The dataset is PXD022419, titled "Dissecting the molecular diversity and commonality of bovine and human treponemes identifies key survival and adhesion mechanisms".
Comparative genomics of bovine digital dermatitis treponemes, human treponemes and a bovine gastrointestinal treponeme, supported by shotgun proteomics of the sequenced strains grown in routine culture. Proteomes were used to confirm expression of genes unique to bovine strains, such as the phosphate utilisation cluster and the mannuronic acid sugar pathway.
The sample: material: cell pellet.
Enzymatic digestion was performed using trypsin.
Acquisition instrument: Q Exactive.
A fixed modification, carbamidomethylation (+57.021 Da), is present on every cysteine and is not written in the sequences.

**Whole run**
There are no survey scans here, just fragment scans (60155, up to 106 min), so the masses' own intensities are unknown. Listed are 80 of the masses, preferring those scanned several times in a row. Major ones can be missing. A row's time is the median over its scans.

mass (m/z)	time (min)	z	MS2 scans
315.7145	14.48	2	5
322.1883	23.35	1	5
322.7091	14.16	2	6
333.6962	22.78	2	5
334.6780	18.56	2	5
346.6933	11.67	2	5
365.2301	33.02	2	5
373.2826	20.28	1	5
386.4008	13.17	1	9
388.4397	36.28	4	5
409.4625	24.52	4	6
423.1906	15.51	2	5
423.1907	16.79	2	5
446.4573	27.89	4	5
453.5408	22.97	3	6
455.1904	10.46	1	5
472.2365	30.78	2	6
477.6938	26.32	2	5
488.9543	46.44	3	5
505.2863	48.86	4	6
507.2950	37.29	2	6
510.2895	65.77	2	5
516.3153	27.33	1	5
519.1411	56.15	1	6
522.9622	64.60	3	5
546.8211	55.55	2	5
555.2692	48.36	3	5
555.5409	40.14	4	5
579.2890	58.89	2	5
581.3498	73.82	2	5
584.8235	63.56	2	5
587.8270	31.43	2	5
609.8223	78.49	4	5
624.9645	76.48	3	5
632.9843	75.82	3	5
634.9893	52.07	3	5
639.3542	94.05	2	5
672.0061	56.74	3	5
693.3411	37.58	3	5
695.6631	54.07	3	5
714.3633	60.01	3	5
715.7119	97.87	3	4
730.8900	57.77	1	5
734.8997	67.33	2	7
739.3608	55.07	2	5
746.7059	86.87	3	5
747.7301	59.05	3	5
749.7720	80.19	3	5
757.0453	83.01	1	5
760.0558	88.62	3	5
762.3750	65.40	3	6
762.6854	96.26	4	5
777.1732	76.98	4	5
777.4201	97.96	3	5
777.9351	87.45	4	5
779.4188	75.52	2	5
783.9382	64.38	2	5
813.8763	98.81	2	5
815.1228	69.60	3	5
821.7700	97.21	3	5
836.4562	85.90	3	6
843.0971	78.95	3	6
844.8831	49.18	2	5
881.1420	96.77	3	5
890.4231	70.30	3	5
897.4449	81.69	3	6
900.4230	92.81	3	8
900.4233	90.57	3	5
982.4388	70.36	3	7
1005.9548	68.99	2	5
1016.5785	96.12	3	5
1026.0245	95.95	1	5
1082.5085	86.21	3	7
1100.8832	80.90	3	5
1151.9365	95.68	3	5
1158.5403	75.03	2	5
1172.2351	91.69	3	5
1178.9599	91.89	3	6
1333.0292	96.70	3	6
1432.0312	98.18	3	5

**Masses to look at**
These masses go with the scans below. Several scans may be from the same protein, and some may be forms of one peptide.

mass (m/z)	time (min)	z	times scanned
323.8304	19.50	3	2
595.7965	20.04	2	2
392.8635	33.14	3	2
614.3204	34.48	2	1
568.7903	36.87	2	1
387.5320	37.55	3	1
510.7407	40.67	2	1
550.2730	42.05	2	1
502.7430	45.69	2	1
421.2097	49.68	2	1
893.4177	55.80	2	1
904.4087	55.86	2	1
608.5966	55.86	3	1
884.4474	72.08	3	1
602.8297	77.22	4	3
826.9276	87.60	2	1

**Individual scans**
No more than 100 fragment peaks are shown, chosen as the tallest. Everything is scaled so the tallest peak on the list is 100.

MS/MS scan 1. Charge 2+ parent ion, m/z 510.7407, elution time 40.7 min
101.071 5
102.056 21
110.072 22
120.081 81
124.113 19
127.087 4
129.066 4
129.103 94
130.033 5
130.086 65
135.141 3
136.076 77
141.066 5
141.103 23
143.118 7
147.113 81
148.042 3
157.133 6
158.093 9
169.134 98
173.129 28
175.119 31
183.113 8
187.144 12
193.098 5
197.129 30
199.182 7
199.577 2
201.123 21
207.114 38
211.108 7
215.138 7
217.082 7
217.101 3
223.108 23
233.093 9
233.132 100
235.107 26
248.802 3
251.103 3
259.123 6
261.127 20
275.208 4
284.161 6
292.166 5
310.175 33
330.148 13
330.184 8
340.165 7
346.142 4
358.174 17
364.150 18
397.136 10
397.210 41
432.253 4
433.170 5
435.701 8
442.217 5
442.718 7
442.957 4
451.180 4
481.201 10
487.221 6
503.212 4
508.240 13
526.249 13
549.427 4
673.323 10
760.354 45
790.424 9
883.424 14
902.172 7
Fragment matches:
233.13 → a2
129.10 → y1-H2O
147.11 → y1
120.08 → imm. F
136.08 → imm. Y
130.09 → y1-NH3
760.35 → y6
397.21 → y3
207.11 → int(SF-CO)
310.18 → y2
197.13 → b2-CH4SO
173.13 → int(LS-CO)
235.11 → int(SF)
223.11 → int(SY-CO)
201.12 → int(LS)
102.06 → imm. E
261.13 → b2
364.15 → int(SFE)
508.24 → y4-H2O
330.15 → b3-H2O
526.25 → y4
673.32 → y5
233.09 → int(SY-H2O)
183.11 → int(LS-H2O)
217.08 → int(ES)
284.16 → b3-CH4SO
292.17 → y2-H2O
346.14 → int(SFE-H2O)
451.18 → int(SFES)
251.10 → int(SY)
Ranking: {"M(+15.99)LSFESYK": 0.99}
Protein: Tyrosine--tRNA ligase (tyrS, A0A0B7H1I0, Treponema phagedenis)

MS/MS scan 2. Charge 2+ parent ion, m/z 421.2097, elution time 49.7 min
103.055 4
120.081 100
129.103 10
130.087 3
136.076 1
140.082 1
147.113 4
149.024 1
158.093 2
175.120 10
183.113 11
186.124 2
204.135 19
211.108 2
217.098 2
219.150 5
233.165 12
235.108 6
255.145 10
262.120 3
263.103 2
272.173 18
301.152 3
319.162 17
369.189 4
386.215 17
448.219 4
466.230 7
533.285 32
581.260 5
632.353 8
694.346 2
Fragment matches:
120.08 → imm. F
204.14 → y2
319.16 → y3
233.17 → a2
129.10 → y1-H2O
466.23 → y4
235.11 → int(DF-CO)
581.26 → y5
147.11 → y1
448.22 → y4-H2O
301.15 → y3-H2O
130.09 → y1-NH3
186.12 → y2-H2O
694.35 → y6
263.10 → int(DF)
Ranking: {"FLDFDGK": 0.99}
Protein: Tyrosine--tRNA ligase (tyrS, A0A0B7H1I0, Treponema phagedenis)

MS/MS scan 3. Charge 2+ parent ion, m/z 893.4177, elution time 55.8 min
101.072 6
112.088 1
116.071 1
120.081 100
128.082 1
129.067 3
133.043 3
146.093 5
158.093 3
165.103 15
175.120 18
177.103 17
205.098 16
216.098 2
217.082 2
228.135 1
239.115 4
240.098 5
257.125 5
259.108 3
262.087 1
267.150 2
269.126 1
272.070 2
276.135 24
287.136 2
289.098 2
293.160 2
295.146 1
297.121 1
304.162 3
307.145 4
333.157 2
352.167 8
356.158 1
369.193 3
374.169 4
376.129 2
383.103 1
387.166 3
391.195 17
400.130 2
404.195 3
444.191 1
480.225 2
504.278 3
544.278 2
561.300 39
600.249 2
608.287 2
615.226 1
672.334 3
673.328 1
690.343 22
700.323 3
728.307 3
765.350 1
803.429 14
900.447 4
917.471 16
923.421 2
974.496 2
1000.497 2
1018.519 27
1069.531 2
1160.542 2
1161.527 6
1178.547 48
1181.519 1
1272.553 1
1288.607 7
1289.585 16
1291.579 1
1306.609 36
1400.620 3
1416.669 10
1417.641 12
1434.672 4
Fragment matches:
120.08 → imm. F
1178.55 → y10
561.30 → y5
1306.61 → y11
1018.52 → y9
276.14 → int(FQ)
690.34 → y6
175.12 → y1
177.10 → a2
391.20 → y3
917.47 → y8
205.10 → b2
1289.59 → y11-NH3
803.43 → y7
1417.64 → y12-NH3
1416.67 → y12-H2O
352.17 → b3
1288.61 → y11-H2O
101.07 → imm. Q
1161.53 → y10-NH3
257.13 → int(QQ)
1434.67 → y12
374.17 → y3-NH3
900.45 → y8-NH3
304.16 → y2
672.33 → y6-H2O
158.09 → y1-NH3
133.04 → imm. C(cam)
504.28 → y4
404.20 → int(FQQ)
267.15 → int(FF-CO)
480.23 → b4
376.13 → int(CTN)
544.28 → y5-NH3
216.10 → int(TN)
1160.54 → y10-H2O
287.14 → y2-NH3
217.08 → int(SE)
608.29 → b5
289.10 → int(QC)
262.09 → int(CT)
295.15 → int(FF)
112.09 → imm. R-NH3
228.14 → int(NL)
Ranking: {"GFFQQCTNLEGLSER": 0.99}
Protein: Tyrosine--tRNA ligase (tyrS, A0A0B7H1I0, Treponema phagedenis)

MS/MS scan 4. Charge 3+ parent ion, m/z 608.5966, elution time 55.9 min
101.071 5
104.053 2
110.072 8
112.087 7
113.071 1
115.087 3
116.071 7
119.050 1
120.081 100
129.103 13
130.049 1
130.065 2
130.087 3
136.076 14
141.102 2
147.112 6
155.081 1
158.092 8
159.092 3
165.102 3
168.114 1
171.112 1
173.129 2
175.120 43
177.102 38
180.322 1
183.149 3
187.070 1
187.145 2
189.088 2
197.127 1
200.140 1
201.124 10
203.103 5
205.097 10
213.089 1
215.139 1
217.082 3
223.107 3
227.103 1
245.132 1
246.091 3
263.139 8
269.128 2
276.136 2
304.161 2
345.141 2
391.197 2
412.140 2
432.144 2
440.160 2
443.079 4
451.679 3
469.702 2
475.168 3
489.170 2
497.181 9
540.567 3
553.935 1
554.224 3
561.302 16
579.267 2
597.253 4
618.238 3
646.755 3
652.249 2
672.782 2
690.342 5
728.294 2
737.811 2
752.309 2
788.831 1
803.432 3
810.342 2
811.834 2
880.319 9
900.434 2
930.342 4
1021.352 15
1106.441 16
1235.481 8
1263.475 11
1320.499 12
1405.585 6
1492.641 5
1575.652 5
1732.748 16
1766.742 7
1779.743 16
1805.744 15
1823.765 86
Fragment matches: -
Ranking: none found

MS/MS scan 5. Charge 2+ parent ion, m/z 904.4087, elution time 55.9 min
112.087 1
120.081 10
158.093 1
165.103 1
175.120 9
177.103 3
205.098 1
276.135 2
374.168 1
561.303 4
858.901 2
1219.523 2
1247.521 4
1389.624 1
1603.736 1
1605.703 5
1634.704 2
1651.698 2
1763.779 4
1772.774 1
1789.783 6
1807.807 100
Fragment matches:
1807.81 → precursor
120.08 → imm. F
175.12 → y1
561.30 → y5
1247.52 → b10
177.10 → a2
1219.52 → a10
158.09 → y1-NH3
112.09 → imm. R-NH3
205.10 → b2
1603.74 → y13
374.17 → y3-NH3
Ranking: {"GFFQQCTNLEGLSER + a sodium ion in place of a proton (+21.982 Da) (site open)": 0.40, "another sequence or form": 0.60}
Protein: Tyrosine--tRNA ligase (tyrS, A0A0B7H1I0, Treponema phagedenis), if the peptide is right

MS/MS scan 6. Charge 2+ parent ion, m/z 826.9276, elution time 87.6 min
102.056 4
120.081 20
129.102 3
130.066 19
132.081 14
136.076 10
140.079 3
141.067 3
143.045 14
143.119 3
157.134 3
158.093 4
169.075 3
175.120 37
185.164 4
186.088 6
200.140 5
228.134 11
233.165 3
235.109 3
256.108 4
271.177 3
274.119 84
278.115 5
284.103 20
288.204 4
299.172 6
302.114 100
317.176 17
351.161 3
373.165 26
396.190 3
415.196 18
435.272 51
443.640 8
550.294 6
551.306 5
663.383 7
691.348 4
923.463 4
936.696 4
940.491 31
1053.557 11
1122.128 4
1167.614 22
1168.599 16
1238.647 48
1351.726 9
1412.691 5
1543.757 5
Fragment matches:
302.11 → b2
274.12 → a2
435.27 → y3
1238.65 → y10
175.12 → y1
940.49 → y7
1167.61 → y9
120.08 → imm. F
284.10 → b2-H2O
415.20 → b3
1053.56 → y8
228.13 → int(NL)
136.08 → imm. Y
1351.73 → y11
663.38 → y5
550.29 → y4
186.09 → int(AN)
299.17 → int(LAN)
200.14 → int(NL-CO)
278.12 → int(NY)
923.46 → y7-NH3
288.20 → y2
158.09 → y1-NH3
271.18 → y2-NH3
Ranking: {"DWLANLNYIDFLR": 0.99}
Protein: Tyrosine--tRNA ligase (tyrS, A0A0B7H1I0, Treponema phagedenis)

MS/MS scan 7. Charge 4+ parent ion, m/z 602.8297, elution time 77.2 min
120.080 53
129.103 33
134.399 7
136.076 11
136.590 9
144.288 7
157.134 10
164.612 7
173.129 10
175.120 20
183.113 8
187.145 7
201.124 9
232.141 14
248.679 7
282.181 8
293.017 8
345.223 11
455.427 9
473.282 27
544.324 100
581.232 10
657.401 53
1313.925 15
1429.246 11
Fragment matches:
544.32 → y5
657.40 → y6
473.28 → y4
175.12 → y1
232.14 → y2
136.08 → imm. Y
345.22 → y3
173.13 → int(LS-CO)
201.12 → int(LS)
183.11 → int(LS-H2O)
Ranking: {"KMLSYETLDKNVESIIAQLGR": 0.90}
Protein: Tyrosine--tRNA ligase (tyrS, A0A0B7H1I0, Treponema phagedenis)

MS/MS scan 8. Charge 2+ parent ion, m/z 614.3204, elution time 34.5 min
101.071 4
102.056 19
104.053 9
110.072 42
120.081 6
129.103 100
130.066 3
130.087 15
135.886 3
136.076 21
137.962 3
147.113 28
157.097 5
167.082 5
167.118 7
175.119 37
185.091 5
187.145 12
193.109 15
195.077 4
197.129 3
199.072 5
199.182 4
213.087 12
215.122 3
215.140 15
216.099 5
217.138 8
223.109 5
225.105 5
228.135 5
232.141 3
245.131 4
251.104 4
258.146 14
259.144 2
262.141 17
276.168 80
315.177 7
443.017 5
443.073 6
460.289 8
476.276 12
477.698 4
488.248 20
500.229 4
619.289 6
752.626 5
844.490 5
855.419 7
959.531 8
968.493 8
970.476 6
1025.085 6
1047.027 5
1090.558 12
Fragment matches:
129.10 → y1-H2O
147.11 → y1
136.08 → imm. Y
102.06 → imm. E
262.14 → y2
130.09 → y1-NH3
476.28 → y4
104.05 → imm. M
968.49 → y8
855.42 → y7
Ranking: {"KMLSYETLDK": 0.99}
Protein: Tyrosine--tRNA ligase (tyrS, A0A0B7H1I0, Treponema phagedenis)

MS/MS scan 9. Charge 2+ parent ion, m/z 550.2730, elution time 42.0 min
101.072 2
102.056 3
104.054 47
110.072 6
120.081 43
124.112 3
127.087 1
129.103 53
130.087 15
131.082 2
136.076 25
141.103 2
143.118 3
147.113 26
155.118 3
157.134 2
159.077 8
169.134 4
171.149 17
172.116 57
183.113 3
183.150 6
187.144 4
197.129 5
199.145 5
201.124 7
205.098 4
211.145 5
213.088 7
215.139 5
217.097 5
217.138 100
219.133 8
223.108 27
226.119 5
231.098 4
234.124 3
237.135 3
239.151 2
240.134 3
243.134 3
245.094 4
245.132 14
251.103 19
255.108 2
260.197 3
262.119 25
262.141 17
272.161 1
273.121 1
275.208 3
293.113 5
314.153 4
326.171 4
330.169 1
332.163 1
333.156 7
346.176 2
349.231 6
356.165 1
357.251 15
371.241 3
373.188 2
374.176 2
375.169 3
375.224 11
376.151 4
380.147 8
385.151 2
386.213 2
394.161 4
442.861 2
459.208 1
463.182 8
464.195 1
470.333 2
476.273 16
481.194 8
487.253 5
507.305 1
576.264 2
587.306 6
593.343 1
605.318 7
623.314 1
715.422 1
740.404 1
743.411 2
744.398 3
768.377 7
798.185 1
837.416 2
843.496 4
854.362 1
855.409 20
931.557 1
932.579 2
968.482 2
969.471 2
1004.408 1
Against scan 8, this peptide measures about 128.09 Da lighter. Shared peaks include scan 8's y1, y2, y4, y7 and y8.
Fragment matches:
217.14 → a2
129.10 → y1-H2O
104.05 → imm. M
147.11 → y1
136.08 → imm. Y
855.41 → y7
262.14 → y2
476.27 → y4
130.09 → y1-NH3
245.13 → b2
375.22 → y3
380.15 → int(SYE)
481.19 → int(SYET)
605.32 → y5
768.38 → y6
587.31 → y5-H2O
394.16 → int(YET)
314.15 → b3-H2O
376.15 → int(YET-H2O)
102.06 → imm. E
968.48 → y8
330.17 → int(TLD)
459.21 → int(ETLD)
332.16 → b3
Ranking: {"MLSYETLDK": 0.99}
Protein: Tyrosine--tRNA ligase (tyrS, A0A0B7H1I0, Treponema phagedenis)

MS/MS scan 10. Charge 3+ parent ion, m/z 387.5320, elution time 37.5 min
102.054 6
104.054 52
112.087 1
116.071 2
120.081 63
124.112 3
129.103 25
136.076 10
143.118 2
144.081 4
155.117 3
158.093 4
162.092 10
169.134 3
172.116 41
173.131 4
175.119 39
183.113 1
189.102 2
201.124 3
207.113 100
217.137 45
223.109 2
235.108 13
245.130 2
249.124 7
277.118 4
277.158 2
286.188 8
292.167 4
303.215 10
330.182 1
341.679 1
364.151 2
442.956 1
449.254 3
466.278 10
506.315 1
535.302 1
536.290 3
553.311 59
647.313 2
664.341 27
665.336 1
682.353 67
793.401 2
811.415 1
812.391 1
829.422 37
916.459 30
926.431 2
Fragment matches:
207.11 → int(SF-CO)
682.35 → y5
120.08 → imm. F
553.31 → y4
104.05 → imm. M
217.14 → a2
175.12 → y1
829.42 → y6
916.46 → y7
664.34 → y5-H2O
235.11 → int(SF)
136.08 → imm. Y
466.28 → y3
303.22 → y2
286.19 → y2-NH3
249.12 → int(FE-CO)
102.05 → imm. E
173.13 → int(LS-CO)
277.12 → int(FE)
158.09 → y1-NH3
292.17 → int(YK)
201.12 → int(LS)
449.25 → y3-NH3
364.15 → int(SFE)
245.13 → b2
277.16 → y4++
812.39 → y6-NH3
535.30 → y4-H2O
183.11 → int(LS-H2O)
811.42 → y6-H2O
341.68 → y5++
112.09 → imm. R-NH3
Ranking: {"MLSFESYKR": 0.99}
Protein: Tyrosine--tRNA ligase (tyrS, A0A0B7H1I0, Treponema phagedenis)

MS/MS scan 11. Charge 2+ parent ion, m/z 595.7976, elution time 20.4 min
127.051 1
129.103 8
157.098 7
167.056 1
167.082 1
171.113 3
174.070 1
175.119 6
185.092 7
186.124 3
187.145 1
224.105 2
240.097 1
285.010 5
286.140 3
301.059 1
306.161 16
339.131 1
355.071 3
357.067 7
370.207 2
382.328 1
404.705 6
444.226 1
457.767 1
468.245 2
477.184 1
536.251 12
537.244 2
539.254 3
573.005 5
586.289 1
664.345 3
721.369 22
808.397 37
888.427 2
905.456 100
Fragment matches:
905.46 → y8
808.40 → y7
721.37 → y6
306.16 → y2
536.25 → y4
157.10 → int(PS-CO)
185.09 → int(PS)
175.12 → y1
404.71 → y7++
664.35 → y5
171.11 → b2
186.12 → int(GK)
286.14 → b3
539.25 → y10++
370.21 → int(PSGK)
888.43 → y8-NH3
444.23 → y8-H2O++
167.08 → int(PS-H2O)
Ranking: {"IGDPSGKTEMR": 0.99}
Protein: Tyrosine--tRNA ligase (tyrS, A0A0B7H1I0, Treponema phagedenis)

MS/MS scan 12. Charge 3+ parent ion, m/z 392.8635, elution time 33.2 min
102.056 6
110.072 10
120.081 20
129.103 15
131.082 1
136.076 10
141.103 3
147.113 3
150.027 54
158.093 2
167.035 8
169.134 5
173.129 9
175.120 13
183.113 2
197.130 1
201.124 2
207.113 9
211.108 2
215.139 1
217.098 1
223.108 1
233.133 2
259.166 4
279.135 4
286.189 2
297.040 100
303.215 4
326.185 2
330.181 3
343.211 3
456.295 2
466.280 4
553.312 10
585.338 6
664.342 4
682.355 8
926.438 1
Against scan 10, this peptide measures about 15.99 Da heavier. Recurring here: scan 10's y1, y2, y3, y4 and y5.
Fragment matches:
120.08 → imm. F
175.12 → y1
136.08 → imm. Y
553.31 → y4
682.36 → y5
102.06 → imm. E
303.22 → y2
664.34 → y5-H2O
466.28 → y3
233.13 → a2
158.09 → y1-NH3
286.19 → y2-NH3
197.13 → b2-CH4SO
Ranking: {"M(+15.99)LSFESYKR": 0.99}
Protein: Tyrosine--tRNA ligase (tyrS, A0A0B7H1I0, Treponema phagedenis)

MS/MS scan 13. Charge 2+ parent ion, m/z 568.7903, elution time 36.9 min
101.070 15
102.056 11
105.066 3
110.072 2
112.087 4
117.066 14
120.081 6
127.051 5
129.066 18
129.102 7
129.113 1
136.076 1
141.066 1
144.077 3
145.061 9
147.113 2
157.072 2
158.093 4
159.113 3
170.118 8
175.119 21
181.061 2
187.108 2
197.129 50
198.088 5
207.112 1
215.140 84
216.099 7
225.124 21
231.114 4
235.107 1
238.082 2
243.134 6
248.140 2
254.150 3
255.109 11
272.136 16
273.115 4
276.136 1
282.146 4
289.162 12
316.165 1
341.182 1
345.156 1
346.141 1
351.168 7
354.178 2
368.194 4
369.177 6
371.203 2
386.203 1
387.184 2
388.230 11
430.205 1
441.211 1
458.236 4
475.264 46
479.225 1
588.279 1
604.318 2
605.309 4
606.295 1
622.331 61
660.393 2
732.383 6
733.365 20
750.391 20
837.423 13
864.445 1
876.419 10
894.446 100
Fragment matches:
894.45 → y8
215.14 → a2
622.33 → y5
475.26 → y4
175.12 → y1
225.12 → b2-H2O
733.37 → y6-NH3
750.39 → y6
272.14 → y2-NH3
101.07 → imm. Q
117.07 → int(GS-CO)
837.42 → y7
289.16 → y2
388.23 → y3
102.06 → a1
145.06 → int(GS)
216.10 → int(SQ)
732.38 → y6-H2O
369.18 → b4-H2O
120.08 → imm. F
243.13 → b2
127.05 → int(GS-H2O)
198.09 → int(SQ-H2O)
158.09 → y1-NH3
282.15 → b3-H2O
112.09 → imm. R-NH3
605.31 → y5-NH3
458.24 → y4-NH3
159.11 → int(SV-CO)
187.11 → int(SV)
387.18 → b4
604.32 → y5-H2O
371.20 → y3-NH3
248.14 → int(QF-CO)
235.11 → int(FS)
386.20 → int(IGSQ)
207.11 → int(FS-CO)
129.11 → imm. R
276.14 → int(QF)
Ranking: {"EIGSQFSVNR": 0.99}
Protein: Tyrosine--tRNA ligase (tyrS, A0A0B7H1I0, Treponema phagedenis)

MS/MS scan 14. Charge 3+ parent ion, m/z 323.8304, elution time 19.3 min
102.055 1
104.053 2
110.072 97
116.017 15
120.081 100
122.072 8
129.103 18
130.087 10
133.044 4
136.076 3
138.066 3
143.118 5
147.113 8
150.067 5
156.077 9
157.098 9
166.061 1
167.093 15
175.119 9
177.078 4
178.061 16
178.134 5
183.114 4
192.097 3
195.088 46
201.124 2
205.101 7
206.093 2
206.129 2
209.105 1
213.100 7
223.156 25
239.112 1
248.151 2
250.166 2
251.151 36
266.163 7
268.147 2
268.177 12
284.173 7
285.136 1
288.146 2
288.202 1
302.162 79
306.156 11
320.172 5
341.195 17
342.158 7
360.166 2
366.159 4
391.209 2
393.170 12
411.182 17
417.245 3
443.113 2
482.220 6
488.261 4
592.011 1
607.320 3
Fragment matches:
120.08 → imm. F
110.07 → imm. H
195.09 → int(GH)
251.15 → b2
223.16 → a2
129.10 → y1-H2O
341.20 → y3
411.18 → b3
167.09 → int(GH-CO)
393.17 → b3-H2O
130.09 → y1-NH3
147.11 → y1
266.16 → y2-H2O
284.17 → y2
342.16 → int(FGH)
482.22 → b4
488.26 → y4
133.04 → imm. C(cam)
360.17 → y6++
206.09 → b3++
Ranking: {"HLCAFGHK": 0.99}
Protein: Tyrosine--tRNA ligase (tyrS, A0A0B7H1I0, Treponema phagedenis)

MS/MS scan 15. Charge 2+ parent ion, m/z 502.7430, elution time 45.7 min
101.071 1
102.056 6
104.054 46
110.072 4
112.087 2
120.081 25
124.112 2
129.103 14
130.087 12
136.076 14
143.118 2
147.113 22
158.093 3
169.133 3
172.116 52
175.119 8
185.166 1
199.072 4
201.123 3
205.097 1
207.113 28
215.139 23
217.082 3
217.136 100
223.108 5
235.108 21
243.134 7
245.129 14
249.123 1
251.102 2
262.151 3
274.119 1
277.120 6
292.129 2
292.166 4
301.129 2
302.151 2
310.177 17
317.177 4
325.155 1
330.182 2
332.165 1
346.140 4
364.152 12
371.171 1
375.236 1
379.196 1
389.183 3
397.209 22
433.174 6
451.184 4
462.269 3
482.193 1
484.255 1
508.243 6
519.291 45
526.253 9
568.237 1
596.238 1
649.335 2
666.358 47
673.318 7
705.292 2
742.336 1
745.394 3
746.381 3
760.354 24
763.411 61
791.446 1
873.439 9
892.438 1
Against scan 1, the neutral mass is about 16.00 Da lighter. Recurring here: scan 1's y1, y2, y3, y4, y5 and y6.
Fragment matches:
217.14 → a2
104.05 → imm. M
207.11 → int(SF-CO)
120.08 → imm. F
760.35 → y6
147.11 → y1
397.21 → y3
235.11 → int(SF)
310.18 → y2
136.08 → imm. Y
129.10 → y1-H2O
364.15 → int(SFE)
130.09 → y1-NH3
526.25 → y4
873.44 → y7
673.32 → y5
508.24 → y4-H2O
277.12 → int(FE)
102.06 → imm. E
223.11 → int(SY-CO)
451.18 → int(SFES)
346.14 → int(SFE-H2O)
199.07 → int(ES-H2O)
292.17 → y2-H2O
201.12 → int(LS)
217.08 → int(ES)
251.10 → int(SY)
249.12 → int(FE-CO)
379.20 → y3-H2O
742.34 → y6-H2O
332.17 → b3
Ranking: {"MLSFESYK": 0.99}
Protein: Tyrosine--tRNA ligase (tyrS, A0A0B7H1I0, Treponema phagedenis)
Apparently also in the isolation window: IEPFGSLSR, charge 2, m/z 503.27; its peaks: y1 175.12, b2 243.13, y2 262.15, y3 375.24, y4 462.27, y5 519.29, y6 666.36, y7 763.41

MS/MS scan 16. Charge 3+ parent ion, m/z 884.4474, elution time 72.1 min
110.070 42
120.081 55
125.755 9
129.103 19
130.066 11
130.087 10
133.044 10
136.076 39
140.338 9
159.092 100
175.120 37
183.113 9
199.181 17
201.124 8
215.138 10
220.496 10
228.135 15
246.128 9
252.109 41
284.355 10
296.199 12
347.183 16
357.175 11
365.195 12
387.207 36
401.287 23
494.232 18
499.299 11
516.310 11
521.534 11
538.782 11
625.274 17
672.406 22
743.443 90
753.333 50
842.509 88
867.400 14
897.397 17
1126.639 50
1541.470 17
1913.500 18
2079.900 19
Fragment matches:
159.09 → imm. W
743.44 → y7
842.51 → y8
753.33 → b6
1126.64 → y11
110.07 → imm. H
252.11 → b2
175.12 → y1
401.29 → y3
672.41 → y6
494.23 → b4
625.27 → b5
347.18 → b3-H2O
228.14 → int(NI)
365.20 → b3
516.31 → y4
357.18 → int(NIE)
Ranking: {"HNIEMQIGGDDQWGNIVAGVDLIR via the M+1 peak": 0.98}
Protein: Tyrosine--tRNA ligase (tyrS, A0A0B7H1I0, Treponema phagedenis)

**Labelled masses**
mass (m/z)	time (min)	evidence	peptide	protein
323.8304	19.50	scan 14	HLCAFGHK	tyrS
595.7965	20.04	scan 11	IGDPSGKTEMR	tyrS
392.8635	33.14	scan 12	M(+15.99)LSFESYKR	tyrS
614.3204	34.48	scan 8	KMLSYETLDK	tyrS
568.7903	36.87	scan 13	EIGSQFSVNR	tyrS
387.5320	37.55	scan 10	MLSFESYKR	tyrS
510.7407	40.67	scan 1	M(+15.99)LSFESYK	tyrS
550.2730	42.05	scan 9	MLSYETLDK	tyrS
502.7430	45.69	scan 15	MLSFESYK	tyrS
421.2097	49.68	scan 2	FLDFDGK	tyrS
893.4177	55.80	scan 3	GFFQQCTNLEGLSER	tyrS
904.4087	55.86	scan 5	GFFQQCTNLEGLSER + a sodium ion in place of a proton (+21.982 Da) (site open) (only a guess)	tyrS, if the peptide is right
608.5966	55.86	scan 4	unknown	-
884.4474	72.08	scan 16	HNIEMQIGGDDQWGNIVAGVDLIR via the M+1 peak	tyrS
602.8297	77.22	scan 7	KMLSYETLDKNVESIIAQLGR	tyrS
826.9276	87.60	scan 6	DWLANLNYIDFLR	tyrS

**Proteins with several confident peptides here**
- Scans 1, 2, 3, 6, 7, 8, 9, 10, 11, 12, 13, 14, 15 and 16: 12 peptides of Tyrosine--tRNA ligase (tyrS, A0A0B7H1I0, Treponema phagedenis). These scans cover residues 12-26, 58-65, 77-115, 124-155 and 183-206 of its 406 residues. Scan 5 may belong here too.